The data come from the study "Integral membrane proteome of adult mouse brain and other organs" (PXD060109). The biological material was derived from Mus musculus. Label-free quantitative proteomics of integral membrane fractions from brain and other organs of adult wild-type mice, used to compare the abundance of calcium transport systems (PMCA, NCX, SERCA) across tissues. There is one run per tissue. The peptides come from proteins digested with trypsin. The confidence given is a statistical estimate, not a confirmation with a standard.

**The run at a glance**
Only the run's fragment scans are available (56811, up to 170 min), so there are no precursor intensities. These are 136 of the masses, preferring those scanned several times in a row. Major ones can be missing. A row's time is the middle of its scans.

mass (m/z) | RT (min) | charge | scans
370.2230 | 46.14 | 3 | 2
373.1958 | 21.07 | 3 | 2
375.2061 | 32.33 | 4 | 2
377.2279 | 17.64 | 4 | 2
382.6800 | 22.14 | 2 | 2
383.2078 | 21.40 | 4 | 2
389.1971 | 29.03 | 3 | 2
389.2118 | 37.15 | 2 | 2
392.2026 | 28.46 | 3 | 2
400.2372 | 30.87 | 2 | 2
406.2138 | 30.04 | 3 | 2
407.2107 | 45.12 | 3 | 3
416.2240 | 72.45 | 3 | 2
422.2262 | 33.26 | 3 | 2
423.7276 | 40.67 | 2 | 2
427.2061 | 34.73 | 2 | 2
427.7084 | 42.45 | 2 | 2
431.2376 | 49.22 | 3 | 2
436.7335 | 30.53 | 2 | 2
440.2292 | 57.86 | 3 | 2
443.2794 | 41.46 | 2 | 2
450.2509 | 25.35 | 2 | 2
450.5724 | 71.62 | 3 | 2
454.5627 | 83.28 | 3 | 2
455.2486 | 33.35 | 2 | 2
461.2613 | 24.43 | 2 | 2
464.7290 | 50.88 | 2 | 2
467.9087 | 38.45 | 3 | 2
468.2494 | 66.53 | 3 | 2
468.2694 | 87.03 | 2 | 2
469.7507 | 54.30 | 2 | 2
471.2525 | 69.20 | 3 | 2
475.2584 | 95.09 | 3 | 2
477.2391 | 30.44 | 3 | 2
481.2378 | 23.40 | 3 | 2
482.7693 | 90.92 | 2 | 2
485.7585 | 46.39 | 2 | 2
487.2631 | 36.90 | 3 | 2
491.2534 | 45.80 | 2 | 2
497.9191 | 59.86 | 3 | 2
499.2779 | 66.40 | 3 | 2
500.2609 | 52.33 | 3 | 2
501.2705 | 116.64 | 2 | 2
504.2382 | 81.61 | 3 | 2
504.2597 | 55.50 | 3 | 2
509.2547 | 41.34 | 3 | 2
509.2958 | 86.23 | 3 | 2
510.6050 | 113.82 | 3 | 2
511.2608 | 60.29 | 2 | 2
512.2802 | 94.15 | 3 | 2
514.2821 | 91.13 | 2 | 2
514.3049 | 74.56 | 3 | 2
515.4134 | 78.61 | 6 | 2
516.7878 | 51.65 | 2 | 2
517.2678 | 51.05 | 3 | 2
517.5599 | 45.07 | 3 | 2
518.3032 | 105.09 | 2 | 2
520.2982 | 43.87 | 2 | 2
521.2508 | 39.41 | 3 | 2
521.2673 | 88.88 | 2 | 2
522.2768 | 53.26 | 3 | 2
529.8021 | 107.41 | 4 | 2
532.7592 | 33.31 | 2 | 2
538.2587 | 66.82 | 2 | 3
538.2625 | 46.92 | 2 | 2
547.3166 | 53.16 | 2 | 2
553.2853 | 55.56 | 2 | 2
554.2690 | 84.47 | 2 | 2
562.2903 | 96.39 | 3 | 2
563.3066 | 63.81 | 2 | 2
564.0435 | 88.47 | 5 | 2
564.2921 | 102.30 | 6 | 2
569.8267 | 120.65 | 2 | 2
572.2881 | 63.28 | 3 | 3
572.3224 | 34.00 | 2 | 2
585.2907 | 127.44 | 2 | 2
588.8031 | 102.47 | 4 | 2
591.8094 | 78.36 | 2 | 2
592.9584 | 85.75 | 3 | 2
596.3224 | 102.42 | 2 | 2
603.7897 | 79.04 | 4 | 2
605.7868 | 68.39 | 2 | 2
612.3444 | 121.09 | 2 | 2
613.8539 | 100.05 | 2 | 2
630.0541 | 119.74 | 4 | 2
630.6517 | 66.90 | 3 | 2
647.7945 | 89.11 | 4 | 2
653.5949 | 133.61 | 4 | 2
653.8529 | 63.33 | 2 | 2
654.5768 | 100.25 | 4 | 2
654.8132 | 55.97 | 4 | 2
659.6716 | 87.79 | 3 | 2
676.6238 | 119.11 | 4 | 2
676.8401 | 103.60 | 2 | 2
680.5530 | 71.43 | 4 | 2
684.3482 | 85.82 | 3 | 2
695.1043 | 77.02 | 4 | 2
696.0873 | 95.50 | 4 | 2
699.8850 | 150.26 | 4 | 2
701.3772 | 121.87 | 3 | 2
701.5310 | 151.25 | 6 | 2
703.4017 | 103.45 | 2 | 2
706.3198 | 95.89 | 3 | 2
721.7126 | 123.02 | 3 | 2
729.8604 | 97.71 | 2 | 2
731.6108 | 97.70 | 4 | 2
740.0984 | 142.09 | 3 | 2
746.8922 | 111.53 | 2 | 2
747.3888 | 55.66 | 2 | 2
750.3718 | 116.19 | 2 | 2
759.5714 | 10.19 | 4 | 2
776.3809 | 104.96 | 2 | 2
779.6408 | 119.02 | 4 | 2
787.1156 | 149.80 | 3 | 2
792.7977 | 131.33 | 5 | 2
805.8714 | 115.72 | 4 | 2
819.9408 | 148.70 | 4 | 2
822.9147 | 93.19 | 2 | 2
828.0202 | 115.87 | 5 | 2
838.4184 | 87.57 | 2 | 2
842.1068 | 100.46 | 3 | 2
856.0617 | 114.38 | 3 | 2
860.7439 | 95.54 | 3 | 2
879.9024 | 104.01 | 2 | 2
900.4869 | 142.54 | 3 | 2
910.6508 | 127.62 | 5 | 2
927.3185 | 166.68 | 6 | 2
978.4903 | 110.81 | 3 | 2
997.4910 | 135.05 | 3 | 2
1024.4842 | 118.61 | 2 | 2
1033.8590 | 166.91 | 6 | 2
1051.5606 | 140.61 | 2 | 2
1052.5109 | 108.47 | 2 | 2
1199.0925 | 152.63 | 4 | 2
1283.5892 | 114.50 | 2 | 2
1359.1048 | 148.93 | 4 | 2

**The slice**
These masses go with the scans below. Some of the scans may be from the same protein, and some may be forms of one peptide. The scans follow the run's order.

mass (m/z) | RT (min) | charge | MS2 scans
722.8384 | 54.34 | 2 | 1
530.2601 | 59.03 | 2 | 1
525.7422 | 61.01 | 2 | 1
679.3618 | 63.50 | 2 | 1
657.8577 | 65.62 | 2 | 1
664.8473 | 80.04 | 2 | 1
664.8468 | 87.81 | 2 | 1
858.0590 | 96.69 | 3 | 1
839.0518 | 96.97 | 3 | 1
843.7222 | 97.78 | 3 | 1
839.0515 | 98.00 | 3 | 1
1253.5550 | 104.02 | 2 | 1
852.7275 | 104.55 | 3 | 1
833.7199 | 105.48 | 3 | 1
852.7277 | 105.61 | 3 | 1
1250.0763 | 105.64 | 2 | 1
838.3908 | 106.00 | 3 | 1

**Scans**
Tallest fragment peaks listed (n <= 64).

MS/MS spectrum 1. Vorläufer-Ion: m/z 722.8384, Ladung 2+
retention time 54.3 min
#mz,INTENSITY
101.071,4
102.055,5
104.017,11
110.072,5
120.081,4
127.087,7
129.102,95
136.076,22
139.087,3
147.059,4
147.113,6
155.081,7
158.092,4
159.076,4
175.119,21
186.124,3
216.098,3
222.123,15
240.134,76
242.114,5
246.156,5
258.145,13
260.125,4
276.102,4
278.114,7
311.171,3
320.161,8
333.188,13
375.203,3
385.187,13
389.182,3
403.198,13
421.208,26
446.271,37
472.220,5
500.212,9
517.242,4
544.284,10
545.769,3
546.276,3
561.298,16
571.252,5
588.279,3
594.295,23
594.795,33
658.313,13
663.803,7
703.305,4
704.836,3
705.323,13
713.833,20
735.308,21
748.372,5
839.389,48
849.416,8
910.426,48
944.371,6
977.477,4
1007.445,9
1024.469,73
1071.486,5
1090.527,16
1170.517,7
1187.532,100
Identified fragments:
102.06,a1
136.08,imm(Y)
158.09,y1-NH3
159.08,SA internal
175.12,y1
240.13,b2-H2O
246.16,y2
258.15,b2
278.11,YN internal
333.19,y3
403.20,b3-H2O
421.21,b3
446.27,y4
517.24,b4-H2O
561.30,y5
588.28,b5-H2O
658.31,y11^2
703.31,b6-H2O
713.83,p-H2O^2
839.39,y7
910.43,y8
1007.45,y9-NH3
1024.47,y9
1187.53,y10
Sequence: EKYNADYDLSAR (very likely, 90%)

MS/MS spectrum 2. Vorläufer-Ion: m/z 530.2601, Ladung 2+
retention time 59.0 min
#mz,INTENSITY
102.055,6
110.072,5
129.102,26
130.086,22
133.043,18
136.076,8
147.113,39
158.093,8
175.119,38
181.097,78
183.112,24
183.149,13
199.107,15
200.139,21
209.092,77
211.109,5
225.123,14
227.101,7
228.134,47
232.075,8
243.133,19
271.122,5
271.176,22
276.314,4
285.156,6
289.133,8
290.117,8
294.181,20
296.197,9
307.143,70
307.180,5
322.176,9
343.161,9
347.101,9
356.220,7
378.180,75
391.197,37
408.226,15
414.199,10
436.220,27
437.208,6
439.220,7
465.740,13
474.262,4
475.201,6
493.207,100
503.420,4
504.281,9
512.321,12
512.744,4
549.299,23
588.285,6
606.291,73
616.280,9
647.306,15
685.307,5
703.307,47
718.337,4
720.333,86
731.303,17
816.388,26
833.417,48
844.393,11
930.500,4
Identified fragments:
102.06,a1
129.10,y1-H2O
130.09,y1-NH3
133.04,imm(C(cam))
147.11,y1
199.11,a2
200.14,LN-CO internal
209.09,b2-H2O
227.10,b2
228.13,LN internal
232.08,AC(cam) internal
289.13,y2-H2O
290.12,y2-NH3
307.14,y2
322.18,b3-H2O
343.16,NLD internal
347.10,DAC(cam) internal
378.18,y3
414.20,NLDA internal
436.22,b4-H2O
465.74,y8^2
475.20,y4-H2O
493.21,y4
549.30,b5-H2O
588.29,y5-H2O
606.29,y5
703.31,y6-NH3
720.33,y6
816.39,y7-NH3
833.42,y7
Sequence: EPLNLDAC(cam)K (near certain, 99%)

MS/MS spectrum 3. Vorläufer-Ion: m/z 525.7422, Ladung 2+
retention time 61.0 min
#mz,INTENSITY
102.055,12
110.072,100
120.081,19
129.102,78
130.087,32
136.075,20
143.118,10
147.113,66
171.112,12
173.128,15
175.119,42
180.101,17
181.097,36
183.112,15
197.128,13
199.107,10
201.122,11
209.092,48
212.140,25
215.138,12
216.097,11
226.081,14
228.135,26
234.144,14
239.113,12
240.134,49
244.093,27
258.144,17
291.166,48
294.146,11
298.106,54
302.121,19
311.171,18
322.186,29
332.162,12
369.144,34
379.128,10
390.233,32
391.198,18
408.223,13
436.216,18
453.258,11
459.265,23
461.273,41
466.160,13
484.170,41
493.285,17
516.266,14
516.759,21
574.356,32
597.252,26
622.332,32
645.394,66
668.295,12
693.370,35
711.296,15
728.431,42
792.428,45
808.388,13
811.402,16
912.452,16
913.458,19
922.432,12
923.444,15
Against scan 2, this peptide measures about 9.04 Da lighter. Shared peaks include scan 2's y1. Moved by the same mass: that scan's y2 to 298.11, y3 to 369.14, y4 to 484.17, y5 to 597.25, y6 to 711.30.
Identified fragments:
102.06,a1
129.10,y1-H2O
130.09,y1-NH3
147.11,y1
199.11,a2
209.09,b2-H2O
298.11,y2
369.14,y3
436.22,b4-H2O
466.16,y4-H2O
484.17,y4
597.25,y5
711.30,y6
Sequence: EPLNLDAC(triox)K (very likely, 90%)

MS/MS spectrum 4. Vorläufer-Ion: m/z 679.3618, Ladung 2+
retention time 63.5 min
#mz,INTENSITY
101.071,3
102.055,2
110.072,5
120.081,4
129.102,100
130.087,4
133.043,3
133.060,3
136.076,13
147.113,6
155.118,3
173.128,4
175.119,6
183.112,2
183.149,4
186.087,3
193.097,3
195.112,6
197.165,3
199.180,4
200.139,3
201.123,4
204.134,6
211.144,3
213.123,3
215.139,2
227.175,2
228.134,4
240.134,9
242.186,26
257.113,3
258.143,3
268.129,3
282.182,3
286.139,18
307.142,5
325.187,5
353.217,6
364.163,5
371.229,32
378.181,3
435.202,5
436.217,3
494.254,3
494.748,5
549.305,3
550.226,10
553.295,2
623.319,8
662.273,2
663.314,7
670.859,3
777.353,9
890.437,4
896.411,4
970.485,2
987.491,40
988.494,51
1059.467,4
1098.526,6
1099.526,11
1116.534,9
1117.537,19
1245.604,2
Against scan 2, this peptide measures about 298.20 Da heavier. The peaks in common include that scan's y1, y2 and y3.
Identified fragments:
102.06,imm(E)
129.10,y1-H2O
130.09,y1-NH3
133.04,imm(C(cam))
147.11,y1
242.19,b2
282.18,b5-H2O^2
307.14,y2
325.19,PLN internal
353.22,b3-H2O
371.23,b3
378.18,y3
494.25,y8^2
550.23,y4
663.31,y5
777.35,y6
890.44,y7
987.49,y8
1098.53,y9-H2O
1116.53,y9
Sequence: LKEPLNLD(cam)AC(cam)K (likely, 70%)

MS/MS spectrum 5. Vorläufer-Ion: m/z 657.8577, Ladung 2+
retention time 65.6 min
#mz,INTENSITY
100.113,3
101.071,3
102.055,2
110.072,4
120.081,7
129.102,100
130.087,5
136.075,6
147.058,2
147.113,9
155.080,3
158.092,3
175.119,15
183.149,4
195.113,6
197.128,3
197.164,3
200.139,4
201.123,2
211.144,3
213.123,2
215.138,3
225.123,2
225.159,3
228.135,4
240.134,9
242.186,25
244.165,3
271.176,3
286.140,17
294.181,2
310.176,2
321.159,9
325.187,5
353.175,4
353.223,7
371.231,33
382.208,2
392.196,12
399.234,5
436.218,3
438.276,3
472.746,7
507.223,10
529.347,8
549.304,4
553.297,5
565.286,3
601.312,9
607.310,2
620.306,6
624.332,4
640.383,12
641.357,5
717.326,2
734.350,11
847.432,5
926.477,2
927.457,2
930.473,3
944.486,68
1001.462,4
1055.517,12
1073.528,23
Identified fragments:
102.06,imm(E)
129.10,y1-H2O
130.09,y1-NH3
147.11,y1
183.15,PL-CO internal
200.14,LN-CO internal
211.14,PL internal
225.16,b2-NH3
228.14,LN internal
242.19,b2
321.16,y2
325.19,PLN internal
371.23,b3
392.20,y3
472.75,y8^2
507.22,y4
553.30,PLNLD internal
601.31,y10^2
620.31,y5
624.33,PLNLDA internal
717.33,y6-NH3
734.35,y6
847.43,y7
926.48,y8-H2O
927.46,y8-NH3
944.49,y8
1055.52,y9-H2O
1073.53,y9
Sequence: LKEPLNLDAC(pam)K (very likely, 90%)

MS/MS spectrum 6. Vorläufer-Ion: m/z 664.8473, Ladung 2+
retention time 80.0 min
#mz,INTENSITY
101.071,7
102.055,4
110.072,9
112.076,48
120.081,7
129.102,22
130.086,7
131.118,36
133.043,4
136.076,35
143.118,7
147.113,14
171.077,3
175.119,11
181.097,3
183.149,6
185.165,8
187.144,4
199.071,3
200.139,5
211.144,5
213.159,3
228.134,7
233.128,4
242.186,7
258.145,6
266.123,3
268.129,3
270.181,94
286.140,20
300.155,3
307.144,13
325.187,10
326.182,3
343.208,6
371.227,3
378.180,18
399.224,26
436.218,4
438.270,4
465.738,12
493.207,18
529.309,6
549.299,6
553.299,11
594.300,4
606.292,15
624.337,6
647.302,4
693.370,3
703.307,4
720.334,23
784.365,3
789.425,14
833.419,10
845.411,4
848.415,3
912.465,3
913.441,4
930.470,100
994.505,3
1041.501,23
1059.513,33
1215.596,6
Relative to scan 2, this peptide measures about 269.17 Da heavier. Recurring here: that scan's y1, y2, y3, y4, y5, y6, y7 and y8^2.
Identified fragments:
102.06,imm(E)
129.10,y1-H2O
130.09,y1-NH3
133.04,imm(C(cam))
147.11,y1
183.15,PL-CO internal
200.14,LN-CO internal
211.14,PL internal
228.13,LN internal
242.19,a2
258.15,K(fo)E-CO internal
268.13,K(fo)E-H2O internal
270.18,b2
286.14,K(fo)E internal
300.16,LDA internal
307.14,y2
325.19,PLN internal
371.23,a3
378.18,y3
399.22,b3
438.27,PLNL internal
465.74,y8^2
493.21,y4
553.30,PLNLD internal
606.29,y5
624.34,PLNLDA internal
703.31,y6-NH3
720.33,y6
833.42,y7
912.47,y8-H2O
913.44,y8-NH3
930.47,y8
1041.50,y9-H2O
1059.51,y9
1215.60,y10
Sequence: LK(fo)EPLNLDAC(cam)K (very likely, 85%) or (fo)-LKEPLNLDAC(cam)K (long shot, 5%)

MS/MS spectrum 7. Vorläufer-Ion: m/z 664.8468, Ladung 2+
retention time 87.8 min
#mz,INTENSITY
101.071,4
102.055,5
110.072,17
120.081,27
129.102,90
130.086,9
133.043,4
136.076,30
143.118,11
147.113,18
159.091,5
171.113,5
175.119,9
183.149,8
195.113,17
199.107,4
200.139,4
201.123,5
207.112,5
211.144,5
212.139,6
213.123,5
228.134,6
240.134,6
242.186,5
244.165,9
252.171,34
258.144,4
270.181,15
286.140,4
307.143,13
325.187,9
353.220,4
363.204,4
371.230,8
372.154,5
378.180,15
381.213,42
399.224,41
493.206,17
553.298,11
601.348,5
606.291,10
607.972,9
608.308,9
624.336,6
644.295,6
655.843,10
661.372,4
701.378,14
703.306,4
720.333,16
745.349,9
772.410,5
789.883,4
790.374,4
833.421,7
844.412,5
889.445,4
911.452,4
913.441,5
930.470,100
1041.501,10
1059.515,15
The same precursor as scan 6, but 8 min later. A modification may sit on another residue here, which would move the fragments between the two sites. Shared peaks include scan 6's y2, y3, y4, y5, y6, y7, y8 and y9.
Identified fragments:
102.06,imm(E)
129.10,y1-H2O
130.09,y1-NH3
133.04,imm(C(cam))
147.11,y1
183.15,PL-CO internal
200.14,LN-CO internal
211.14,PL internal
228.13,LN internal
240.13,KE-H2O internal
242.19,a2
252.17,b2-H2O
258.14,KE internal
270.18,b2
307.14,y2
325.19,PLN internal
371.23,a3
378.18,y3
381.21,b3-H2O
399.22,b3
493.21,y4
553.30,PLNLD internal
606.29,y5
624.34,PLNLDA internal
655.84,p-H2O^2
703.31,y6-NH3
720.33,y6
833.42,y7
913.44,y8-NH3
930.47,y8
1041.50,y9-H2O
1059.52,y9
Sequence: (fo)-LKEPLNLDAC(cam)K (likely, 65%) or LK(fo)EPLNLDAC(cam)K (long shot, 25%)

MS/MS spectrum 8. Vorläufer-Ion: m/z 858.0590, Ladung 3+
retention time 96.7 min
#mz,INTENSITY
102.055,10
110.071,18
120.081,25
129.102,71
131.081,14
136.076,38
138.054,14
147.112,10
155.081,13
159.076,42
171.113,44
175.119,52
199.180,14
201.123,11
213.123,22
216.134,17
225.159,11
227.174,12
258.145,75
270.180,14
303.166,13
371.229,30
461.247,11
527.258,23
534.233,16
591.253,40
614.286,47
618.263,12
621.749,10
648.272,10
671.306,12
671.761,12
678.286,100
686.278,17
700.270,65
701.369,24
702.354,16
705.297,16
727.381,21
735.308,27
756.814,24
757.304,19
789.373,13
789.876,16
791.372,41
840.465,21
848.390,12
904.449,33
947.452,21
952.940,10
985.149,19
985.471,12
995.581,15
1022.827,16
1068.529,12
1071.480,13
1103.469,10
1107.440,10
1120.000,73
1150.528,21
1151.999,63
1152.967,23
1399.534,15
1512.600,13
Identified fragments:
102.06,imm(E)
110.07,imm(H)
136.08,imm(Y)
171.11,b2
175.12,y1
258.15,ISG internal
270.18,b3
371.23,LISG internal
527.26,y5-CH4SO
534.23,y4
591.25,y5
614.29,y6-CH4SO
678.29,y6
791.37,y7
904.45,y8
1103.47,y18^2
1120.00,y19-CH4SO^2
1152.00,y19^2
Sequence: LGVPGYYH(cam)SQGC(cam)YELISGPM(ox)DR (long shot, 15%) or LGVPGYYHSQGC(cam)YE(cam)LISGPM(ox)DR (long shot, 10%) or LGVPGYYH(cam)SQGC(cam)YELISGP(ox)MDR (long shot, 10%)

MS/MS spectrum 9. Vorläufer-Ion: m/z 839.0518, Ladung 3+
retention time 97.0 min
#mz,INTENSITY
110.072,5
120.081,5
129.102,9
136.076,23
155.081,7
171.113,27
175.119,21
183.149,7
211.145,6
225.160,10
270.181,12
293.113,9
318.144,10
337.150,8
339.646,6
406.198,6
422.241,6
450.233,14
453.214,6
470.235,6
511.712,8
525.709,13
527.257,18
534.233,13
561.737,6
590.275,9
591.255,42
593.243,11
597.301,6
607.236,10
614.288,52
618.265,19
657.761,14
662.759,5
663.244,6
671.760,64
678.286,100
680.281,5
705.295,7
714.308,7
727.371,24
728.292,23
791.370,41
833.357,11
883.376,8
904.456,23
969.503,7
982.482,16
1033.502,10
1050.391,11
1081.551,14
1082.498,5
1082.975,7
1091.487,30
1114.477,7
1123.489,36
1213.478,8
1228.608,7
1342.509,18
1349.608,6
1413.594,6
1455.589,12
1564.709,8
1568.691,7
Identified fragments:
110.07,imm(H)
136.08,imm(Y)
155.08,PG internal
171.11,b2
175.12,y1
270.18,b3
293.11,YE internal
318.14,PGY internal
339.65,y6^2
406.20,YEL internal
470.24,y4-CH4SO
527.26,y5-CH4SO
534.23,y4
590.28,y10-NH3^2
591.26,y5
614.29,y6-CH4SO
618.27,PGYYH internal
678.29,y6
705.30,PGYYHS internal
727.37,y7-CH4SO
791.37,y7
883.38,y15^2
904.46,y8
969.50,y9-CH4SO
1033.50,y9
1091.49,y19-CH4SO^2
1114.48,y19-H2O^2
1123.49,y19^2
1349.61,y12-CH4SO
1564.71,y14-CH4SO
Sequence: LGVPGYYHSQGC(cam)YELISGPM(ox)DR (near certain, 99%)

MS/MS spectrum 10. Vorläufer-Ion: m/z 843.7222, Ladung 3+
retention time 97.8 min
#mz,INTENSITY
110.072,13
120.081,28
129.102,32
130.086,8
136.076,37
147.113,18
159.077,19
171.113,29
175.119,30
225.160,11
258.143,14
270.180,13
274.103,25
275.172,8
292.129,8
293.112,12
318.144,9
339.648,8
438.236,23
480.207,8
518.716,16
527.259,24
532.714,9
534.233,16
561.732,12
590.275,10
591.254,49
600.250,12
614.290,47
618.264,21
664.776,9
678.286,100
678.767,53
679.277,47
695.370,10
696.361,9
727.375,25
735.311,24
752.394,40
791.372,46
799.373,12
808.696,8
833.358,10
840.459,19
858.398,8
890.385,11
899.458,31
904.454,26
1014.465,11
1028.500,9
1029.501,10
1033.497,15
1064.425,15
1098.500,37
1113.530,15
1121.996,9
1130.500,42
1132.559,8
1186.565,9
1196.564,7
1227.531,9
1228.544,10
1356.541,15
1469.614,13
Against scan 9, this peptide measures about 14.01 Da heavier. Recurring here: scan 9's y1, y4, y5, y6, y6^2, y7, y8 and y9. Shifted by that mass, divided by the ion's charge: that scan's y15^2 to 890.39, y19^2 to 1130.50.
Identified fragments:
110.07,imm(H)
136.08,imm(Y)
171.11,b2
175.12,y1
258.14,ISG internal
270.18,b3
318.14,PGY internal
339.65,y6^2
527.26,y5-CH4SO
534.23,y4
590.28,y10-NH3^2
591.25,y5
614.29,y6-CH4SO
618.26,PGYYH internal
678.29,y6
727.38,y7-CH4SO
791.37,y7
840.46,y8-CH4SO
858.40,y15-CH4SO^2
890.39,y15^2
904.45,y8
1033.50,y9
1098.50,y19-CH4SO^2
1130.50,y19^2
1132.56,y10-CH4SO
1196.56,y10
Sequence: LGVPGYYHSQGC(pam)YELISGPM(ox)DR (toss-up, 50%) or LGVPGYYHSQGC(pam)YELISGP(ox)MDR (long shot, 20%)

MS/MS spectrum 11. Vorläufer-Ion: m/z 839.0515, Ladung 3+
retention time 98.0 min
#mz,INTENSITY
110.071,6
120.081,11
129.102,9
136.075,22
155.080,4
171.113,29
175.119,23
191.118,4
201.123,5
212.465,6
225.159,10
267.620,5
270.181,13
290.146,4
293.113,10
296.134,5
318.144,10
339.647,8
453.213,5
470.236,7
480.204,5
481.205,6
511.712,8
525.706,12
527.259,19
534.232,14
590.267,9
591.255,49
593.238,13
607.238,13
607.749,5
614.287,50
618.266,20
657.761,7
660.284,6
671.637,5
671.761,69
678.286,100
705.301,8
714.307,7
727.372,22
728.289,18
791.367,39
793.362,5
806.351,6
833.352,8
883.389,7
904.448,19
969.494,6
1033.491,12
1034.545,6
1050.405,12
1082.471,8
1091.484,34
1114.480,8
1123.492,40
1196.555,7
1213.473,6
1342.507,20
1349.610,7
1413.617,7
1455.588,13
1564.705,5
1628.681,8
The same precursor as scan 9. Recurring here: that scan's y5, y6, y6^2, y7, y8, y9, y15^2 and y19^2.
Identified fragments:
110.07,imm(H)
136.08,imm(Y)
155.08,PG internal
171.11,b2
175.12,y1
201.12,IS internal
267.62,y4^2
270.18,b3
290.15,y2
293.11,YE internal
296.13,y5^2
318.14,PGY internal
339.65,y6^2
470.24,y4-CH4SO
481.21,PGYY internal
527.26,y5-CH4SO
534.23,y4
590.27,y10-NH3^2
591.26,y5
614.29,y6-CH4SO
618.27,PGYYH internal
660.28,b12^2
678.29,y6
705.30,PGYYHS internal
727.37,y7-CH4SO
791.37,y7
806.35,b14^2
883.39,y15^2
904.45,y8
969.49,y9-CH4SO
1033.49,y9
1091.48,y19-CH4SO^2
1114.48,y19-H2O^2
1123.49,y19^2
1196.56,y10
1349.61,y12-CH4SO
1413.62,y12
1564.71,y14-CH4SO
1628.68,y14
Sequence: LGVPGYYHSQGC(cam)YELISGPM(ox)DR (near certain, 99%)

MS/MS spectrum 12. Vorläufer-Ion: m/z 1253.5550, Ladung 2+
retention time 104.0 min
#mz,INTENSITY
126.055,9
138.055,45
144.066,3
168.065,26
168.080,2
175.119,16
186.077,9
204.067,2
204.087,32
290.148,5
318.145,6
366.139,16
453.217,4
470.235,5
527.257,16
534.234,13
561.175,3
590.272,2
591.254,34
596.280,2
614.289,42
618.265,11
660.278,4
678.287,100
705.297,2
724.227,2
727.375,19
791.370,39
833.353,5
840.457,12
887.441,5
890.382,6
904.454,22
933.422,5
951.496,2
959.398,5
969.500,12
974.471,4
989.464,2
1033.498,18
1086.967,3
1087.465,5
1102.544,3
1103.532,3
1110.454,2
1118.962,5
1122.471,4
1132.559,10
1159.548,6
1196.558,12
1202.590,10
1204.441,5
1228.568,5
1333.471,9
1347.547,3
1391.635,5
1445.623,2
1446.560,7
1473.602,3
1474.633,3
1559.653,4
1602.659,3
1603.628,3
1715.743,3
Relative to scan 11, the neutral mass is about 9.04 Da lighter. Shared peaks include that scan's y2, y4, y5, y6, y7, y8, y9 and y10. Moved by the same mass, divided by the ion's charge: scan 11's y19^2 to 1118.96.
Identified fragments:
175.12,y1
290.15,y2
318.15,PGY internal
470.24,y4-CH4SO
527.26,y5-CH4SO
534.23,y4
591.25,y5
614.29,y6-CH4SO
618.27,PGYYH internal
660.28,y6-H2O
678.29,y6
705.30,PGYYHS internal
727.38,y7-CH4SO
791.37,y7
840.46,y8-CH4SO
887.44,b8
904.45,y8
969.50,y9-CH4SO
974.47,b9
1033.50,y9
1086.97,y19-CH4SO^2
1087.47,y19-CH4SO^2 M+1
1102.54,b10
1110.45,y19-NH3^2
1118.96,y19^2
1132.56,y10-CH4SO
1159.55,b11
1196.56,y10
1347.55,y11
1445.62,a13
1473.60,b13
1602.66,b14
1715.74,b15
Sequence: LGVPGYYHSQGC(triox)YELISGPM(ox)DR (toss-up, 55%) or LGVPGYYHSQGC(triox)YELISGP(ox)MDR (long shot, 35%)

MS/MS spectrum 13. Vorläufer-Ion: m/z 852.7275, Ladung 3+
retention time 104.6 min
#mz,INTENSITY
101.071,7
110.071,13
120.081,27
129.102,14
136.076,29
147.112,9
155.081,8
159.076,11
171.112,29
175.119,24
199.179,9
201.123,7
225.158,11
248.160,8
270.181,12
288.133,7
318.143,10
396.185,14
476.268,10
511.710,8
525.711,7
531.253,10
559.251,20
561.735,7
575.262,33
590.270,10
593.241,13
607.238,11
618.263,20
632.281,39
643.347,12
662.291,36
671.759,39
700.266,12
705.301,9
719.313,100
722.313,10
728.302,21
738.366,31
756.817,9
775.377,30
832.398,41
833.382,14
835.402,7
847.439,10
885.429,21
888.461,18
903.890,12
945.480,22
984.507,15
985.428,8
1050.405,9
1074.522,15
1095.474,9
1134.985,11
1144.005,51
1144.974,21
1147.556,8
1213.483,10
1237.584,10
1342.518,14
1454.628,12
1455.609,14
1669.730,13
Relative to scan 9, the neutral mass is about 41.03 Da heavier. Recurring here: scan 9's b2, b3 and y1. Shifted by that mass: that scan's y4 to 575.26, y5 to 632.28, y6 to 719.31, y7 to 832.40, y8 to 945.48.
Identified fragments:
101.07,imm(Q)
110.07,imm(H)
136.08,imm(Y)
155.08,PG internal
171.11,b2
175.12,y1
201.12,IS internal
270.18,b3
288.13,y4^2
318.14,PGY internal
575.26,y4
618.26,PGYYH internal
632.28,y5
705.30,PGYYHS internal
719.31,y6
832.40,y7
903.89,y15^2
945.48,y8
985.43,y16^2
1074.52,y9
1095.47,y18^2
1134.99,y19-H2O^2
1144.01,y19^2
1237.58,y10
1454.63,y12
1669.73,y14
Sequence: LGVPGYYHSQGC(cam)YELISGPMD(cam)R (toss-up, 55%) or LGVPGYYHSQGC(cam)YELISGPM(cam)DR (long shot, 20%)

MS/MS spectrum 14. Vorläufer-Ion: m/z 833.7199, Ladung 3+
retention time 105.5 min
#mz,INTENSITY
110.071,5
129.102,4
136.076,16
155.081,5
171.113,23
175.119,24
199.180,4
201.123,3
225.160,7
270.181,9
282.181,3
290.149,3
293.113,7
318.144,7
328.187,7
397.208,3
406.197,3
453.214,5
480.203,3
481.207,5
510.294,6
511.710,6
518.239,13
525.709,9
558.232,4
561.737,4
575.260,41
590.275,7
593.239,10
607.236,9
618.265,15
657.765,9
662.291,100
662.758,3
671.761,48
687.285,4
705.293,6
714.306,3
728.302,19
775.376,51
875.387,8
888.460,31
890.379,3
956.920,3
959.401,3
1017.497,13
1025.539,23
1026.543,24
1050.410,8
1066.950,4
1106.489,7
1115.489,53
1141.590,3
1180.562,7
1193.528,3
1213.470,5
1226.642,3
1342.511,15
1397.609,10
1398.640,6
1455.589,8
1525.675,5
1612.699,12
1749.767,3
Relative to scan 11, this peptide measures about 15.99 Da lighter. The peaks in common include that scan's b2, b3, y1 and y2. Moved by the same mass: scan 11's y4 to 518.24, y5 to 575.26, y6 to 662.29, y7 to 775.38, y8 to 888.46.
Identified fragments:
110.07,imm(H)
136.08,imm(Y)
155.08,PG internal
171.11,b2
175.12,y1
201.12,IS internal
270.18,b3
290.15,y2
293.11,YE internal
318.14,PGY internal
406.20,YEL internal
481.21,PGYY internal
518.24,y4
558.23,y5-NH3
575.26,y5
618.27,PGYYH internal
662.29,y6
775.38,y7
875.39,y15^2
888.46,y8
956.92,y16^2
1017.50,y9
1106.49,y19-H2O^2
1115.49,y19^2
1180.56,y10
1193.53,y21^2
1397.61,y12
1525.68,y13
1612.70,y14
1749.77,y15
Sequence: LGVPGYYHSQGC(cam)YELISGPMDR (near certain, 99%)

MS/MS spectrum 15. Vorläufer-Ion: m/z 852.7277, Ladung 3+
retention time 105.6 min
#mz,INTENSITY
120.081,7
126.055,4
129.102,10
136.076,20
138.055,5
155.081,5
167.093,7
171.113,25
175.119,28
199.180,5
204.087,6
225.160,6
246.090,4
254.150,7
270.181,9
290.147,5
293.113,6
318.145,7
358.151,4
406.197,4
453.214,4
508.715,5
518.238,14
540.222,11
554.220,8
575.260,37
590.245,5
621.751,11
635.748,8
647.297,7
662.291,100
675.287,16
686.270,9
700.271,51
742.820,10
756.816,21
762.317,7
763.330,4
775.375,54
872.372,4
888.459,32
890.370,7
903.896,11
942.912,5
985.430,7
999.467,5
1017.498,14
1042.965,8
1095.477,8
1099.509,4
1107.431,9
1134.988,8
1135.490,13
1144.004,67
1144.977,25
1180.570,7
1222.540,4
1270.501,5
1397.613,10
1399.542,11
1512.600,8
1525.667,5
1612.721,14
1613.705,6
Against scan 14, this peptide measures about 57.02 Da heavier. Recurring here: that scan's y6, y7, y8, y9, y10, y12, y13 and y14. Shifted by that mass, divided by the ion's charge: that scan's y15^2 to 903.90, y16^2 to 985.43, y19^2 to 1144.00.
Identified fragments:
136.08,imm(Y)
155.08,PG internal
171.11,b2
175.12,y1
254.15,GVP internal
270.18,b3
290.15,y2
293.11,YE internal
318.15,PGY internal
358.15,YH(cam) internal
406.20,YEL internal
518.24,y4
575.26,y5
662.29,y6
675.29,PGYYH(cam) internal
762.32,PGYYH(cam)S internal
775.38,y7
888.46,y8
903.90,y15^2
985.43,y16^2
1017.50,y9
1095.48,y18^2
1134.99,y19-H2O^2
1135.49,y19-NH3^2
1144.00,y19^2
1180.57,y10
1397.61,y12
1525.67,y13
1612.72,y14
Sequence: LGVPGYYH(cam)SQGC(cam)YELISGPMDR (very likely, 90%)

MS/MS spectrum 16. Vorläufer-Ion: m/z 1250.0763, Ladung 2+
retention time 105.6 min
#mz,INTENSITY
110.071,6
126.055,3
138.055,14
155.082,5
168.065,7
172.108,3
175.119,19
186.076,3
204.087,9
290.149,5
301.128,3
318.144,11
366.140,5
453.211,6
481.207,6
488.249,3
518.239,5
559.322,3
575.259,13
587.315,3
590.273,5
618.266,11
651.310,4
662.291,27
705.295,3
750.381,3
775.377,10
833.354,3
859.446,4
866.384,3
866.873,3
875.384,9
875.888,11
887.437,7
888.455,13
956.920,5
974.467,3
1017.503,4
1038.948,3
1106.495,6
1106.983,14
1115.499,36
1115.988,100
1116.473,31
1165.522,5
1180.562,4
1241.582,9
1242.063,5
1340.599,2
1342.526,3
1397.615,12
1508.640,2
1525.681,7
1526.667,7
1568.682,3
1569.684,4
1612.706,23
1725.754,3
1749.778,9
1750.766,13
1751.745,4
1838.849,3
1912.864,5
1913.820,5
Same neutral mass as scan 14, at another charge and at about the same time. The peaks in common include that scan's y10, y12, y13, y14, y15, y15^2, y16^2 and y19^2.
Identified fragments:
110.07,imm(H)
155.08,PG internal
175.12,y1
290.15,y2
301.13,YH internal
318.14,PGY internal
481.21,PGYY internal
518.24,y4
559.32,a6
575.26,y5
587.32,b6
618.27,PGYYH internal
662.29,y6
705.30,PGYYHS internal
750.38,b7
775.38,y7
859.45,a8
866.38,y15-H2O^2
866.87,y15-NH3^2
875.38,y15^2
875.89,y15^2 M+1
887.44,b8
888.46,y8
956.92,y16^2
974.47,b9
1017.50,y9
1106.50,y19-H2O^2
1106.98,y19-NH3^2
1115.50,y19^2
1180.56,y10
1340.60,y11
1397.62,y12
1508.64,y13-NH3
1525.68,y13
1612.71,y14
1749.78,y15
Sequence: LGVPGYYHSQGC(cam)YELISGPMDR (near certain, 99%)

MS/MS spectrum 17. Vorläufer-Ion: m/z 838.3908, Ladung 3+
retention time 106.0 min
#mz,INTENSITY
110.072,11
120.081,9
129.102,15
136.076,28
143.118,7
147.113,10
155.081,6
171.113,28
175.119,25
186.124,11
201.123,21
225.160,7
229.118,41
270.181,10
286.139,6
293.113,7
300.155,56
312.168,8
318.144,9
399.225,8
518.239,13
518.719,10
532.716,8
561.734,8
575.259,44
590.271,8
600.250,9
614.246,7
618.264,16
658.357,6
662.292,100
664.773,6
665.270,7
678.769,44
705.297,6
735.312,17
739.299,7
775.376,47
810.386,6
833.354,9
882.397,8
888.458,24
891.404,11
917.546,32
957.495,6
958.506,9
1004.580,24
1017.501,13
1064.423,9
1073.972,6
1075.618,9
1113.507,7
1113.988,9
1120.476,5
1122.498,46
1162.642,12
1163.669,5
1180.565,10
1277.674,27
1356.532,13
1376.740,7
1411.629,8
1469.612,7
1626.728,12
Against scan 16, this peptide measures about 14.01 Da heavier. Shared peaks include that scan's y1, y4, y5, y6, y7, y8, y9 and y10. Shifted by that mass, divided by the ion's charge: that scan's y12 to 1411.63, y14 to 1626.73, y15^2 to 882.40, y19^2 to 1122.50.
Identified fragments:
110.07,imm(H)
136.08,imm(Y)
143.12,a2
155.08,PG internal
171.11,b2
175.12,y1
201.12,IS internal
270.18,b3
293.11,YE internal
318.14,PGY internal
518.24,y4
575.26,y5
618.26,PGYYH internal
662.29,y6
705.30,PGYYHS internal
775.38,y7
882.40,y15^2
888.46,y8
1017.50,y9
1073.97,y18^2
1113.99,y19-NH3^2
1122.50,y19^2
1180.57,y10
1411.63,y12
1626.73,y14
Sequence: LGVPGYYHSQGC(pam)YELISGPMDR (likely, 75%)

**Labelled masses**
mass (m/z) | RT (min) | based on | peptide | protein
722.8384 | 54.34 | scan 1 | EKYNADYDLSAR | -
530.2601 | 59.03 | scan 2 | EPLNLDAC(cam)K | Upk1b
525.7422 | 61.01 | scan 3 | EPLNLDAC(triox)K | Upk1b
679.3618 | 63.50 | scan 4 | LKEPLNLD(cam)AC(cam)K (uncertain) | Upk1b, if the peptide is right
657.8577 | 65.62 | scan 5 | LKEPLNLDAC(pam)K | Upk1b
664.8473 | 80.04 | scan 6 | LK(fo)EPLNLDAC(cam)K (site uncertain) | Upk1b
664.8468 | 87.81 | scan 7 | (fo)-LKEPLNLDAC(cam)K (site uncertain) | Upk1b
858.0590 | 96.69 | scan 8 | LGVPGYYH(cam)SQGC(cam)YELISGPM(ox)DR (only a guess) | Upk1b, if the peptide is right
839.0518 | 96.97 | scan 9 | LGVPGYYHSQGC(cam)YELISGPM(ox)DR | Upk1b
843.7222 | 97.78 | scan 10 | LGVPGYYHSQGC(pam)YELISGPM(ox)DR (uncertain) | Upk1b, if the peptide is right
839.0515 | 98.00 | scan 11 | LGVPGYYHSQGC(cam)YELISGPM(ox)DR | Upk1b
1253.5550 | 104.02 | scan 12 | LGVPGYYHSQGC(triox)YELISGPM(ox)DR (site uncertain) | Upk1b
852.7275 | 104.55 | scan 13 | LGVPGYYHSQGC(cam)YELISGPMD(cam)R (uncertain) | Upk1b, if the peptide is right
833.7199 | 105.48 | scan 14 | LGVPGYYHSQGC(cam)YELISGPMDR | Upk1b
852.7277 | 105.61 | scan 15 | LGVPGYYH(cam)SQGC(cam)YELISGPMDR | Upk1b
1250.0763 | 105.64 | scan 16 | LGVPGYYHSQGC(cam)YELISGPMDR | Upk1b
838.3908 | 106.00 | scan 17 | LGVPGYYHSQGC(pam)YELISGPMDR (uncertain) | Upk1b, if the peptide is right

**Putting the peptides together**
- Scans 2, 3, 5, 6, 7, 9, 11, 12, 14, 15 and 16: 3 peptides of Uroplakin-1b (Upk1b, Q9Z2C6). These scans cover residues 196-228 of its 260 residues. Scans 4, 8, 10, 13 and 17 may belong here too.